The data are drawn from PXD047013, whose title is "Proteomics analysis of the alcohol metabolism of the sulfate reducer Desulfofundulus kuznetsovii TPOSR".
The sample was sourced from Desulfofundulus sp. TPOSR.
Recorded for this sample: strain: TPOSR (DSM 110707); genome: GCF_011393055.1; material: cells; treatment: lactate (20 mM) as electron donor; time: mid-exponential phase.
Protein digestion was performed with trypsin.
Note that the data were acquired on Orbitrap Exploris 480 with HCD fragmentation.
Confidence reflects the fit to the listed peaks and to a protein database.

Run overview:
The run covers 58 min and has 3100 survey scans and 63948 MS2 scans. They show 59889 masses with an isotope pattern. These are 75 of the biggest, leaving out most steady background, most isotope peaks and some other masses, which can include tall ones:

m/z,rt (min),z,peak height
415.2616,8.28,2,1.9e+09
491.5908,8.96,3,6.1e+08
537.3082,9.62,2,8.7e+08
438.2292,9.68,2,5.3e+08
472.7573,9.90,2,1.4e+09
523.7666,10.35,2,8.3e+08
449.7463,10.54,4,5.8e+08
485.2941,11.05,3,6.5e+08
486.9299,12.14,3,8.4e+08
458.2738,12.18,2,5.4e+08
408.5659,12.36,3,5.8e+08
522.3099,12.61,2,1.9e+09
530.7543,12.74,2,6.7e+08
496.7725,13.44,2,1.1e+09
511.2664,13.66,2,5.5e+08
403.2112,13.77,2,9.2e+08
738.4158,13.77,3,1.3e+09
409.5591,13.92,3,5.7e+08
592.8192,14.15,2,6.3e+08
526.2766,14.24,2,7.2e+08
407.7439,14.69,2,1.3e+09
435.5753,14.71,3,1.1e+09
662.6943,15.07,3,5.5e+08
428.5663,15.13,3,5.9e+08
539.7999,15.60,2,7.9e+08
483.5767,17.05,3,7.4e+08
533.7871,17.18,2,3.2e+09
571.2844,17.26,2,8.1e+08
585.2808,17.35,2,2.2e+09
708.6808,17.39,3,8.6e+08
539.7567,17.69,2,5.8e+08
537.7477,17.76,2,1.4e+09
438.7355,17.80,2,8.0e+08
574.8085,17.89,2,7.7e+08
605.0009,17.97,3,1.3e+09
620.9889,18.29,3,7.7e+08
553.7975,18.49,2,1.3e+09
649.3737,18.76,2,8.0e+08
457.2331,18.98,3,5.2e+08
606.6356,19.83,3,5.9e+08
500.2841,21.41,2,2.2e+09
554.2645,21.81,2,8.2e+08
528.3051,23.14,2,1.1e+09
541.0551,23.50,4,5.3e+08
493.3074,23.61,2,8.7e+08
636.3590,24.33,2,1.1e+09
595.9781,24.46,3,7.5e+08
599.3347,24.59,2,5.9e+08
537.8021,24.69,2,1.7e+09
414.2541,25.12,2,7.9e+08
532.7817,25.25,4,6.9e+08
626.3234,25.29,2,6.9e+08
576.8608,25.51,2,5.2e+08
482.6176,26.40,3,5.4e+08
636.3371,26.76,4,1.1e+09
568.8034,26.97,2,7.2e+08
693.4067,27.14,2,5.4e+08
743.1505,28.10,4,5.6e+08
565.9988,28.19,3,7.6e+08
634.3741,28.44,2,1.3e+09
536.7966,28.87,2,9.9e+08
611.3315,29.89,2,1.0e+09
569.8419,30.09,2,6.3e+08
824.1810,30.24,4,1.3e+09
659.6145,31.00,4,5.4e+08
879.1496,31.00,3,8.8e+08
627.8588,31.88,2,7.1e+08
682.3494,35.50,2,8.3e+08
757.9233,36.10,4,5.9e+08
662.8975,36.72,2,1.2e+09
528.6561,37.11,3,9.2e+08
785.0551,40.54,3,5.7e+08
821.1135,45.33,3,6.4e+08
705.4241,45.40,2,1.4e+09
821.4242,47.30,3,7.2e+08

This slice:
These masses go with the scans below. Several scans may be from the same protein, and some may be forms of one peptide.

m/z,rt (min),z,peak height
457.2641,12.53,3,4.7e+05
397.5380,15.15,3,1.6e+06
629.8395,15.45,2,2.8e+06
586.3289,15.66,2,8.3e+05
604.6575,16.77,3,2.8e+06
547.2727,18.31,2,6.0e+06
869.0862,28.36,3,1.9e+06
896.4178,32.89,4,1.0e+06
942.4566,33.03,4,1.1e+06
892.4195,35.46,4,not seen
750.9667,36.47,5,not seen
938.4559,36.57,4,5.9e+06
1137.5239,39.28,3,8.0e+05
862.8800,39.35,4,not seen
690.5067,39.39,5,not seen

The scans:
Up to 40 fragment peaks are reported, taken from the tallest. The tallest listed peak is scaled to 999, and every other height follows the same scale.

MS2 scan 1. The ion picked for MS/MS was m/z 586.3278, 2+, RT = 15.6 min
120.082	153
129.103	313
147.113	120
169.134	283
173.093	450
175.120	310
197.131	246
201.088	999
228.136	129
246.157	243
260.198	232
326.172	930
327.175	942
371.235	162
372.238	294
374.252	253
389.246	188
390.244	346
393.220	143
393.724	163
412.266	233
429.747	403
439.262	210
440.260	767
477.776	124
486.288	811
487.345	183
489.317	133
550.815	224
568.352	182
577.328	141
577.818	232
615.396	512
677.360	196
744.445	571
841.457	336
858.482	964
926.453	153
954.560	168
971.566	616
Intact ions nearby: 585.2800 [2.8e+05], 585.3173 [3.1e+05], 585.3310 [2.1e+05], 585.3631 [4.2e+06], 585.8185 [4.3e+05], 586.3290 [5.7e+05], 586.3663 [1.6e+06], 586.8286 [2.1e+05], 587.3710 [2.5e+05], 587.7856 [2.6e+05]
Candidate sequences:
* AELNEQIKAR (near certain, 99%)
Fragment assignments: 173.093 -> a2 | 175.120 -> y1 | 201.088 -> b2 | 228.136 -> LN internal | 246.157 -> y2 | 374.252 -> y3 | 429.747 -> y7++ | 477.776 -> y8-NH3++ | 486.288 -> y8++ | 550.815 -> y9++ | 577.328 -> precursor-H2O++ | 577.818 -> precursor-NH3++ | 615.396 -> y5 | 744.445 -> y6 | 841.457 -> y7-NH3 | 858.482 -> y7 | 971.566 -> y8

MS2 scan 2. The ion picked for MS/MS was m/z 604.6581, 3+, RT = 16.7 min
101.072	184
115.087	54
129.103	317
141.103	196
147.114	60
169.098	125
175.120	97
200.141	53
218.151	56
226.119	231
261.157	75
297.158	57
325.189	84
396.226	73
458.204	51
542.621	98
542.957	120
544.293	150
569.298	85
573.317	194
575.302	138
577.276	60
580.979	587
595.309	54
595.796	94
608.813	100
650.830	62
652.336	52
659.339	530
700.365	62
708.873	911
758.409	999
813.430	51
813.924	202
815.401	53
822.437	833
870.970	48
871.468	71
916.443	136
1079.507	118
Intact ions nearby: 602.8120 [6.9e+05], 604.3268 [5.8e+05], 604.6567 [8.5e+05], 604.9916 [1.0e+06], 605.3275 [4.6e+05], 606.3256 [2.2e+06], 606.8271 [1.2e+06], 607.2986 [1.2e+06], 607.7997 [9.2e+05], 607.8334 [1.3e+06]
Candidate sequences:
* APQVVTEYHNRLTQR (near certain, 99%)
Fragment assignments: 101.072 -> imm. Q | 141.103 -> a2 | 169.098 -> b2 | 175.120 -> y1 | 226.119 -> PQ internal | 297.158 -> b3 | 325.189 -> PQV internal | 396.226 -> b4 | 544.293 -> y8++ | 580.979 -> y14+++ | 608.813 -> y9++ | 650.830 -> y10-NH3++ | 659.339 -> y10++ | 700.365 -> y11-NH3++ | 708.873 -> y11++ | 758.409 -> y12++ | 813.430 -> y13-H2O++ | 813.924 -> y13-NH3++ | 822.437 -> y13++ | 870.970 -> y14++ | 871.468 -> y14++ 13C

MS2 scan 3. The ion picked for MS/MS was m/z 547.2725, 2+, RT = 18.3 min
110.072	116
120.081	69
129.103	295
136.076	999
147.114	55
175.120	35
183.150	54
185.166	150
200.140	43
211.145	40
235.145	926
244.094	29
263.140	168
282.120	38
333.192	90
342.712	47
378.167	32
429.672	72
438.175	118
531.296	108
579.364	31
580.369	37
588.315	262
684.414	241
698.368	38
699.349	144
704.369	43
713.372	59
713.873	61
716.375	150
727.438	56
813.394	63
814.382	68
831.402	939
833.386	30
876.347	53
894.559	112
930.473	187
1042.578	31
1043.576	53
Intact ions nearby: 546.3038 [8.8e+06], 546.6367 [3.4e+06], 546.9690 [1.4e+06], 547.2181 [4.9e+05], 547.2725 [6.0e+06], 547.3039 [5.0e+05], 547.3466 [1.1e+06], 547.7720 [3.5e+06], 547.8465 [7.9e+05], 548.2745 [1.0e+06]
Candidate sequences:
* YVDQGPTWK (near certain, 99%)
Fragment assignments: 129.103 -> y1-H2O | 136.076 -> imm. Y | 147.114 -> y1 | 235.145 -> a2 | 244.094 -> DQ internal | 263.140 -> b2 | 333.192 -> y2 | 378.167 -> b3 | 531.296 -> y4 | 588.315 -> y5 | 698.368 -> y6-H2O | 699.349 -> y6-NH3 | 716.375 -> y6 | 813.394 -> y7-H2O | 814.382 -> y7-NH3 | 831.402 -> y7 | 930.473 -> y8

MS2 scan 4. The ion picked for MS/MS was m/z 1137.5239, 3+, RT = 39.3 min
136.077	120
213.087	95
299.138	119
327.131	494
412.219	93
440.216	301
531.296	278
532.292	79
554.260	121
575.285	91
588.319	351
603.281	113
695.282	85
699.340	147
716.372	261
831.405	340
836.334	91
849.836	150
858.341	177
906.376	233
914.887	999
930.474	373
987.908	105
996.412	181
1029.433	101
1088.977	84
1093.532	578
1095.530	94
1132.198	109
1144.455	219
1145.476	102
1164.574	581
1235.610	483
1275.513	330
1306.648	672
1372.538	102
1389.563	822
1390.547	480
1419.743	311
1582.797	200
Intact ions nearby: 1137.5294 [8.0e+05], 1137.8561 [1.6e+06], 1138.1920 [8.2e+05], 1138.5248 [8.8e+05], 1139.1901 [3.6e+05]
Compared with scan 3, this peptide measures about 2317.02 Da heavier. Recurring here: that scan's y4, y5, y6, y7 and y8.
Candidate sequences:
* SAAANAEHNYDMNPDNLYIAAAYVDQGPTWK (near certain, 99%)
Fragment assignments: 136.077 -> imm. Y | 213.087 -> PD internal | 327.131 -> NPD internal | 440.216 -> PDNL internal | 531.296 -> y4 | 588.319 -> y5 | 603.281 -> PDNLY internal | 695.282 -> b13++ | 699.340 -> y6-NH3 | 716.372 -> y6 | 831.405 -> y7 | 849.836 -> b16-NH3++ | 858.341 -> b16++ | 906.376 -> b17-NH3++ | 914.887 -> b17++ | 930.474 -> y8 | 987.908 -> b18-NH3++ | 996.412 -> b18++ | 1029.433 -> b10 | 1093.532 -> y9 | 1144.455 -> b11 | 1164.574 -> y10 | 1235.610 -> y11 | 1275.513 -> b12 | 1306.648 -> y12 | 1372.538 -> b13-NH3 | 1389.563 -> b13 | 1419.743 -> y13 | 1582.797 -> y14

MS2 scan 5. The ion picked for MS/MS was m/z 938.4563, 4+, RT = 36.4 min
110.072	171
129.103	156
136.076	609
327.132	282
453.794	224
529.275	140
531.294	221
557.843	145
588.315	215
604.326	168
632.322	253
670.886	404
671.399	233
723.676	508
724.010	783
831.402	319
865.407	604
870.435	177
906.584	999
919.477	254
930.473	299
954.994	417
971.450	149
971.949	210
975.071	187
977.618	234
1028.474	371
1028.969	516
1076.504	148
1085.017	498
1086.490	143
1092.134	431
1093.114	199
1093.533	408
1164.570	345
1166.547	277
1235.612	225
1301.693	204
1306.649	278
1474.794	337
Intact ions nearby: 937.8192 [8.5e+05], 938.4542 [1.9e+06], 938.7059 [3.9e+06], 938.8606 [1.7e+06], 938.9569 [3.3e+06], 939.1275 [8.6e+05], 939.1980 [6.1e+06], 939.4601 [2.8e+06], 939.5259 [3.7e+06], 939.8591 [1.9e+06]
Compared with scan 4, this peptide measures about 340.25 Da heavier. Recurring here: scan 4's y4, y5, y7, y8, y9, y10, y11 and y12. Moved by the same mass, divided by the ion's charge: scan 4's b13++ to 865.407 (b16++ here), b16++ to 1028.474 (b19++ here), b17++ to 1085.017 (b20++ here), b18++ to 1166.547 (b21++ here).
Candidate sequences:
* VIKSAAANAEHNYDMNPDNLYIAAAYVDQGPTWK (very likely, 90%)
Fragment assignments: 110.072 -> imm. H | 129.103 -> y1-H2O | 136.076 -> imm. Y | 327.132 -> NPD internal | 531.294 -> y4 | 588.315 -> y5 | 723.676 -> b20+++ | 724.010 -> b20+++ 13C | 831.402 -> y7 | 865.407 -> b16++ | 930.473 -> y8 | 971.450 -> b18++ | 971.949 -> b18++ 13C | 1028.474 -> b19++ | 1028.969 -> b19++ 13C | 1076.504 -> y9-NH3 | 1085.017 -> b20++ | 1093.533 -> y9 | 1164.570 -> y10 | 1166.547 -> b21++ | 1235.612 -> y11 | 1306.649 -> y12

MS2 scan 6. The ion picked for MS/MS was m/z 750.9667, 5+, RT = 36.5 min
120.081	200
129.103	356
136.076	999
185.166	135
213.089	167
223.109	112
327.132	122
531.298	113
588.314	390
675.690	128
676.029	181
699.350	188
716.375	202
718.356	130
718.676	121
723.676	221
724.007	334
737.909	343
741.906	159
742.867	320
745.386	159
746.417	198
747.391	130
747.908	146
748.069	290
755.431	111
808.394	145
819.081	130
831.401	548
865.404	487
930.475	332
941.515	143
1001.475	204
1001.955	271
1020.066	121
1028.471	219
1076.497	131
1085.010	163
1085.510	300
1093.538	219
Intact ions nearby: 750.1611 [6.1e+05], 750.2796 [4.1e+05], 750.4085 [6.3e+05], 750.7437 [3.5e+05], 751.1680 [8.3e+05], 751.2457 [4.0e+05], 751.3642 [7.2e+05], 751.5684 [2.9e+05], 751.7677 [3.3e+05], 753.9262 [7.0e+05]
Same neutral mass as scan 5, in a different charge state and at about the same time. The peaks in common include scan 5's b19++, b20++, b20+++, y4, y5, y7, y8 and y9.
Candidate sequences:
* VIKSAAANAEHNYDMNPDNLYIAAAYVDQGPTWK (very likely, 90%)
Fragment assignments: 129.103 -> y1-H2O | 136.076 -> imm. Y | 185.166 -> a2 | 213.089 -> PD internal | 327.132 -> NPD internal | 531.298 -> y4 | 588.314 -> y5 | 699.350 -> y6-NH3 | 716.375 -> y6 | 723.676 -> b20+++ | 724.007 -> b20+++ 13C | 742.867 -> b14++ | 808.394 -> b15++ | 831.401 -> y7 | 865.404 -> b16++ | 930.475 -> y8 | 1028.471 -> b19++ | 1076.497 -> y9-NH3 | 1085.010 -> b20++ | 1085.510 -> b20++ 13C | 1093.538 -> y9

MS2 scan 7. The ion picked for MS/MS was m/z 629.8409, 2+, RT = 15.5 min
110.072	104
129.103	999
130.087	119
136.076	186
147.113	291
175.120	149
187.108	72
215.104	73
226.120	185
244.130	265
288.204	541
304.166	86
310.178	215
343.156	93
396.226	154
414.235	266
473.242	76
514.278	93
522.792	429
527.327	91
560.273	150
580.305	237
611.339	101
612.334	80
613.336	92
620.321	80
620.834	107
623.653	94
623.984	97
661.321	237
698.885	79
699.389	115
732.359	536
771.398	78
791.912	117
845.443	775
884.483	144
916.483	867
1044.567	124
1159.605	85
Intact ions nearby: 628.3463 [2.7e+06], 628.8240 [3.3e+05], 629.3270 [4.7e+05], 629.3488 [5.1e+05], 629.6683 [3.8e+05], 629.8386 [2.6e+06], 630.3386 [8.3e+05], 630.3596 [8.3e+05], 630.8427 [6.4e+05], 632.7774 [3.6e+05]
Candidate sequences:
* VDKALATSYYK (near certain, 99%)
Fragment assignments: 129.103 -> y1-H2O | 130.087 -> y1-NH3 | 136.076 -> imm. Y | 147.113 -> y1 | 187.108 -> a2 | 215.104 -> b2 | 244.130 -> DK internal | 310.178 -> y2 | 396.226 -> b4-H2O | 414.235 -> b4 | 473.242 -> y3 | 514.278 -> y9-NH3++ | 522.792 -> y9++ | 560.273 -> y4 | 580.305 -> y10++ | 620.834 -> precursor-H2O++ | 661.321 -> y5 | 732.359 -> y6 | 845.443 -> y7 | 916.483 -> y8 | 1044.567 -> y9 | 1159.605 -> y10

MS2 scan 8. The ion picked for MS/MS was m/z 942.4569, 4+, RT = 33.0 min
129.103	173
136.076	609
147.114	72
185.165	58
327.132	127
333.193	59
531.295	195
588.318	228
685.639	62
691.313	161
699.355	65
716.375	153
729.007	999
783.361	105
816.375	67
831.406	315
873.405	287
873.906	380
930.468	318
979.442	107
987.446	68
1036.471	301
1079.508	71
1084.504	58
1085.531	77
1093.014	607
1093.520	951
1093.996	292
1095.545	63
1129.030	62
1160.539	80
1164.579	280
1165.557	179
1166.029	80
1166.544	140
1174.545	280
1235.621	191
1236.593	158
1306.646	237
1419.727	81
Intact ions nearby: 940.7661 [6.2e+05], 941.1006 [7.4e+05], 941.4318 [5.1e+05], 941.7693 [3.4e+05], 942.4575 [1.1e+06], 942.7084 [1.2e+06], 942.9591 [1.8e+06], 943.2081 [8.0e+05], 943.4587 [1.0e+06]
Against scan 6, the neutral mass is about 16.00 Da heavier. Recurring here: that scan's y4, y5, y6, y7, y8 and y9. Moved by the same mass, divided by the ion's charge: scan 6's b16++ to 873.405, b19++ to 1036.471, b20++ to 1093.014, b20+++ to 729.007.
Candidate sequences:
* VIKSAAANAEHNYDM(+15.99)NPDNLYIAAAYVDQGPTWK (near certain, 99%)
Fragment assignments: 129.103 -> y1-H2O | 136.076 -> imm. Y | 147.114 -> y1 | 185.165 -> a2 | 327.132 -> NPD internal | 333.193 -> y2 | 531.295 -> y4 | 588.318 -> y5 | 691.313 -> b19+++ | 699.355 -> y6-NH3 | 716.375 -> y6 | 729.007 -> b20+++ | 783.361 -> b21+++ | 816.375 -> b15++ | 831.406 -> y7 | 873.405 -> b16++ | 873.906 -> b16++ 13C | 930.468 -> y8 | 979.442 -> b18++ | 1036.471 -> b19++ | 1079.508 -> b30+++ | 1084.504 -> b20-NH3++ | 1093.014 -> b20++ | 1093.520 -> y9 | 1164.579 -> y10 | 1166.029 -> b21-NH3++ | 1174.545 -> b21++ | 1235.621 -> y11 | 1306.646 -> y12 | 1419.727 -> y13

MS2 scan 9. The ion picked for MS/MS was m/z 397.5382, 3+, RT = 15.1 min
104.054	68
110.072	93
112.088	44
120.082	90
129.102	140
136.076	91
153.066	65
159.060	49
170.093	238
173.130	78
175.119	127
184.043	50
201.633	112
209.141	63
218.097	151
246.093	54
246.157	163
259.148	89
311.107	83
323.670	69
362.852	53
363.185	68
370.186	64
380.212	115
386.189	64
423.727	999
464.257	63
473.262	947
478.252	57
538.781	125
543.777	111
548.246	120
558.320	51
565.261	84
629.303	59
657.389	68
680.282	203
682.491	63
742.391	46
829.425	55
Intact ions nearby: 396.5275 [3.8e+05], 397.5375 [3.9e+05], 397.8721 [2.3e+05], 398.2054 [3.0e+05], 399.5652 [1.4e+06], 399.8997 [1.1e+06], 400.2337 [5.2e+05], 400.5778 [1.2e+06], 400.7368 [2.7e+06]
Candidate sequences:
* NMVSLEDRAR (near certain, 99%)
Fragment assignments: 104.054 -> imm. M | 112.088 -> imm. R-NH3 | 175.119 -> y1 | 201.633 -> y3++ | 218.097 -> a2 | 246.093 -> b2 | 246.157 -> y2 | 259.148 -> y4++ | 323.670 -> y5++ | 380.212 -> y6++ | 423.727 -> y7++ | 464.257 -> y8-H2O++ | 473.262 -> y8++ | 538.781 -> y9++ | 629.303 -> y5-NH3 | 742.391 -> y6-NH3 | 829.425 -> y7-NH3

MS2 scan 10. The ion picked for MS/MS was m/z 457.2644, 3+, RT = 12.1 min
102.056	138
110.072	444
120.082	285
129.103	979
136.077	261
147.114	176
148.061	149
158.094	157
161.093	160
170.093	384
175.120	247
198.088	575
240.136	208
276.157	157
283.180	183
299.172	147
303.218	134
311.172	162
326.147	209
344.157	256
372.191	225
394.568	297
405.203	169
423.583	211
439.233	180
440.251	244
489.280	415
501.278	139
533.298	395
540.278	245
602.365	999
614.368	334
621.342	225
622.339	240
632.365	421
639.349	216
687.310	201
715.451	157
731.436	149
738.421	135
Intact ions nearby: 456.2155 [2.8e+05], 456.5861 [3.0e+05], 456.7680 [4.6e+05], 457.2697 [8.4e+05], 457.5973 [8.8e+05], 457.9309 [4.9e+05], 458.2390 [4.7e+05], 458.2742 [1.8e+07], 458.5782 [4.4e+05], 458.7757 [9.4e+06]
Candidate sequences:
* TSHITVVVKEKE (near certain, 99%)
Fragment assignments: 102.056 -> imm. E | 110.072 -> imm. H | 148.061 -> y1 | 161.093 -> a2 | 276.157 -> y2 | 311.172 -> b6-H2O++ | 326.147 -> b3 | 394.568 -> y10+++ | 405.203 -> y3 | 423.583 -> y11+++ | 439.233 -> b4 | 533.298 -> y4 | 540.278 -> b5 | 621.342 -> b6-H2O | 632.365 -> y5 | 639.349 -> b6 | 731.436 -> y6 | 738.421 -> b7

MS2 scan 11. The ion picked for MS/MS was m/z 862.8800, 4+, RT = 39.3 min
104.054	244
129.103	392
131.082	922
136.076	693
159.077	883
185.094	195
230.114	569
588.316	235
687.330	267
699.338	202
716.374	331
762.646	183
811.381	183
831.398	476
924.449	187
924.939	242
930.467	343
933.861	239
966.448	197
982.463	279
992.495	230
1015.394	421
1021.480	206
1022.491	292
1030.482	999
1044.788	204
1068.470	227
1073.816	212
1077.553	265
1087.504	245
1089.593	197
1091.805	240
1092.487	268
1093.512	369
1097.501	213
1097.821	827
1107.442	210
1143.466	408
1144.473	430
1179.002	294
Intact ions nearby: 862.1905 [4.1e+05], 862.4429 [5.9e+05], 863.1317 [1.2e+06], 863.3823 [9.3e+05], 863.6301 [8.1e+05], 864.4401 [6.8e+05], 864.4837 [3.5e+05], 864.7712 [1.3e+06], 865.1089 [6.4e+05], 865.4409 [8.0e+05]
Candidate sequences:
* SAAANAEHNYDMNPDNLYIAAAYVDQGPTWK and a calcium ion in place of two protons (+37.947 Da), position not fixed by the fragments (toss-up, 40%)
Fragment assignments: 104.054 -> imm. M | 129.103 -> y1-H2O | 131.082 -> a2 | 136.076 -> imm. Y | 159.077 -> b2 | 230.114 -> b3 | 588.316 -> y5 | 699.338 -> y6-NH3 | 716.374 -> y6 | 831.398 -> y7 | 930.467 -> y8 | 933.861 -> b17++ | 1015.394 -> b18++ | 1021.480 -> y18-H2O++ | 1030.482 -> y18++ | 1073.816 -> y28+++ | 1087.504 -> y19++ | 1107.442 -> b20++ | 1144.473 -> b11

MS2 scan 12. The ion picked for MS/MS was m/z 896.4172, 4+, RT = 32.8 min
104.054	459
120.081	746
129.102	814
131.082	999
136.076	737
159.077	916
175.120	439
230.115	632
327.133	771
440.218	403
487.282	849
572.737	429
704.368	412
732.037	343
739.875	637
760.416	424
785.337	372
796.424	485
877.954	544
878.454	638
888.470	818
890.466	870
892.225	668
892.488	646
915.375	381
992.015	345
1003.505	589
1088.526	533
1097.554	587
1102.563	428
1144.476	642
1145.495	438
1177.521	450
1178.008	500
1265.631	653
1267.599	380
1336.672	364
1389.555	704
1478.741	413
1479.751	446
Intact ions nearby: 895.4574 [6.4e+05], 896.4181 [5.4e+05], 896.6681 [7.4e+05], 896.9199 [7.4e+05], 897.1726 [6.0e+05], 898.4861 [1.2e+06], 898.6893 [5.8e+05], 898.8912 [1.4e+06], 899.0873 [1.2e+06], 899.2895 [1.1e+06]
Candidate sequences:
* SAAANAEHNYDMNPDNLYIAAAYVDQGPTW(+15.99)KR (long shot, 35%)
Fragment assignments: 104.054 -> imm. M | 131.082 -> a2 | 136.076 -> imm. Y | 159.077 -> b2 | 175.120 -> y1 | 230.115 -> b3 | 327.133 -> NPD internal | 440.218 -> PDNL internal | 487.282 -> y3-H2O | 572.737 -> b11++ | 704.368 -> y12++ | 732.037 -> y19+++ | 739.875 -> y13++ | 760.416 -> y6 | 796.424 -> y14++ | 877.954 -> y15++ | 878.454 -> y15++ 13C | 888.470 -> y7 | 1003.505 -> y8 | 1097.554 -> y19++ | 1102.563 -> y9 | 1144.476 -> b11 | 1265.631 -> y10 | 1336.672 -> y11 | 1389.555 -> b13 | 1478.741 -> y13 | 1479.751 -> y13 13C

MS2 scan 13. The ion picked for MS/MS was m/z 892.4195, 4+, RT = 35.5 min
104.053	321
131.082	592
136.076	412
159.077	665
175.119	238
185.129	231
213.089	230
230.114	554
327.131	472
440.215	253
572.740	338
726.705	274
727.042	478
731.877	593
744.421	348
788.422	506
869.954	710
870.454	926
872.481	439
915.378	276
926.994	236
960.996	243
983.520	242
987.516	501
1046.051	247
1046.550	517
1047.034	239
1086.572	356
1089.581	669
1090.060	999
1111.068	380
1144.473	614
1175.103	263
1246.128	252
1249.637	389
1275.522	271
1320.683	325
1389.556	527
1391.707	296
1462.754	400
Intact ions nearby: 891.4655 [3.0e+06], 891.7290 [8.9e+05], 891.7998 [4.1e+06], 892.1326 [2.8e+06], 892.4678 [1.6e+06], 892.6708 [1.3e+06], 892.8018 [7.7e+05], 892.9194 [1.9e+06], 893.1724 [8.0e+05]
Against scan 4, the neutral mass is about 156.10 Da heavier. Shared peaks include scan 4's b11, b12 and b13. Moved by the same mass: that scan's y5 to 744.421 (y6 here), y6 to 872.481 (y7 here), y7 to 987.516 (y8 here), y8 to 1086.572 (y9 here), y9 to 1249.637 (y10 here).
Candidate sequences:
* SAAANAEHNYDMNPDNLYIAAAYVDQGPTWKR (near certain, 99%)
Fragment assignments: 104.053 -> imm. M | 131.082 -> a2 | 136.076 -> imm. Y | 159.077 -> b2 | 175.119 -> y1 | 185.129 -> IA internal | 213.089 -> PD internal | 230.114 -> b3 | 327.131 -> NPD internal | 440.215 -> PDNL internal | 572.740 -> b11++ | 726.705 -> y19+++ | 727.042 -> y19+++ 13C | 731.877 -> y13++ | 744.421 -> y6 | 788.422 -> y14++ | 869.954 -> y15++ | 870.454 -> y15++ 13C | 872.481 -> y7 | 983.520 -> y17++ | 987.516 -> y8 | 1086.572 -> y9 | 1144.473 -> b11 | 1249.637 -> y10 | 1275.522 -> b12 | 1320.683 -> y11 | 1389.556 -> b13 | 1391.707 -> y12 | 1462.754 -> y13

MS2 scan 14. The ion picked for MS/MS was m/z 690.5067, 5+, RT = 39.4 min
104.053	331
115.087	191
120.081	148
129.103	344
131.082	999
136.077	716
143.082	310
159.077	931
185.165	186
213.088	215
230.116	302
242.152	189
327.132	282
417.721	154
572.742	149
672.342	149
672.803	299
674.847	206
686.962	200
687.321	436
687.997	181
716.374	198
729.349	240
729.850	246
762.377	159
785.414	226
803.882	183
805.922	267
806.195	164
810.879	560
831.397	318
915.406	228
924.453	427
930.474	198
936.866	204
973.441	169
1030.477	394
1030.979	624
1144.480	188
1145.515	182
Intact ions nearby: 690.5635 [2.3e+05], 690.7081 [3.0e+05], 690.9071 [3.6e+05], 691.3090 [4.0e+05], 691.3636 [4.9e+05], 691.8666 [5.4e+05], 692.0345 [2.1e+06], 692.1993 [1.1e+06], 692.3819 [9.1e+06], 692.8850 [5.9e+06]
Candidate sequences: unassigned

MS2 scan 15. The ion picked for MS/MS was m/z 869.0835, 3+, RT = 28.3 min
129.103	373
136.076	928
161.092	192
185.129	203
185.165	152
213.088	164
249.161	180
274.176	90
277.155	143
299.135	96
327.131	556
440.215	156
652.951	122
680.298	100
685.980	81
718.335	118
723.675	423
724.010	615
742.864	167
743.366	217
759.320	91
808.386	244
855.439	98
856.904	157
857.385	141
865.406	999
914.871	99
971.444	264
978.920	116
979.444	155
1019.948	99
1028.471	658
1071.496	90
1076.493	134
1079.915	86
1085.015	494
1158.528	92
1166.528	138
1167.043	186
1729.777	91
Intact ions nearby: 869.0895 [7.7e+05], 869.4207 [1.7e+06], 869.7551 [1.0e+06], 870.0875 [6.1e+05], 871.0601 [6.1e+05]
Compared with scan 5, the neutral mass is about 1145.57 Da lighter. Recurring here: scan 5's b16++, b18++, b19++, b20++ and b21++.
Candidate sequences:
* VIKSAAANAEHNYDMNPDNLYIAA (very likely, 90%)
Fragment assignments: 136.076 -> imm. Y | 161.092 -> y2 | 185.129 -> IA internal | 185.165 -> a2 | 213.088 -> PD internal | 249.161 -> LY-CO internal | 274.176 -> y3 | 277.155 -> LY internal | 327.131 -> NPD internal | 440.215 -> PDNL internal | 742.864 -> b14++ | 743.366 -> b14++ 13C | 808.386 -> b15++ | 856.904 -> b16-NH3++ | 865.406 -> b16++ | 971.444 -> b18++ | 1019.948 -> b19-NH3++ | 1028.471 -> b19++ | 1076.493 -> b20-NH3++ | 1085.015 -> b20++ | 1166.528 -> b21++ | 1729.777 -> b16

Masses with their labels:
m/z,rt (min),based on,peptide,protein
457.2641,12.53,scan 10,TSHITVVVKEKE,rplV
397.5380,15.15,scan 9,NMVSLEDRAR,TIGR00255 family protein (A0A1M6BQM2)
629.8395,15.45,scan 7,VDKALATSYYK,TIGR00255 family protein (A0A1M6BQM2)
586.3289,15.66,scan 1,AELNEQIKAR,TIGR00255 family protein (A0A1M6BQM2)
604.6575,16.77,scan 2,APQVVTEYHNRLTQR,TIGR00255 family protein (A0A1M6BQM2)
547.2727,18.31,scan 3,YVDQGPTWK,rplV
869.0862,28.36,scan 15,VIKSAAANAEHNYDMNPDNLYIAA,rplV
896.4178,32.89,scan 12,SAAANAEHNYDMNPDNLYIAAAYVDQGPTW(+15.99)KR (only a guess),"rplV, if the peptide is right"
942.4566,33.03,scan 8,VIKSAAANAEHNYDM(+15.99)NPDNLYIAAAYVDQGPTWK,rplV
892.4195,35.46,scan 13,SAAANAEHNYDMNPDNLYIAAAYVDQGPTWKR,rplV
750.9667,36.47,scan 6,VIKSAAANAEHNYDMNPDNLYIAAAYVDQGPTWK,rplV
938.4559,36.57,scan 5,VIKSAAANAEHNYDMNPDNLYIAAAYVDQGPTWK,rplV
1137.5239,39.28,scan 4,SAAANAEHNYDMNPDNLYIAAAYVDQGPTWK,rplV
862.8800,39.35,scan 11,SAAANAEHNYDMNPDNLYIAAAYVDQGPTWK with a calcium ion in place of two protons (+37.947 Da) (unlocalised) (only a guess),"rplV, if the peptide is right"
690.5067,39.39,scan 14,unknown,-

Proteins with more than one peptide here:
- Scans 1, 2, 7 and 9: 4 peptides of TIGR00255 family protein (SAMN02745219_00478, A0A1M6BQM2, Desulfofundulus thermosubterraneus). These scans cover residues 41-50, 80-90 and 167-191 of its 292 residues.
- Scans 3, 4, 5, 6, 8, 10, 13 and 15: 6 peptides of Large ribosomal subunit protein uL22 (rplV, A0A1M6G8B6, Desulfofundulus thermosubterraneus). These scans cover residues 50-84 and 100-111 of its 111 residues. Scans 11 and 12 may belong here too.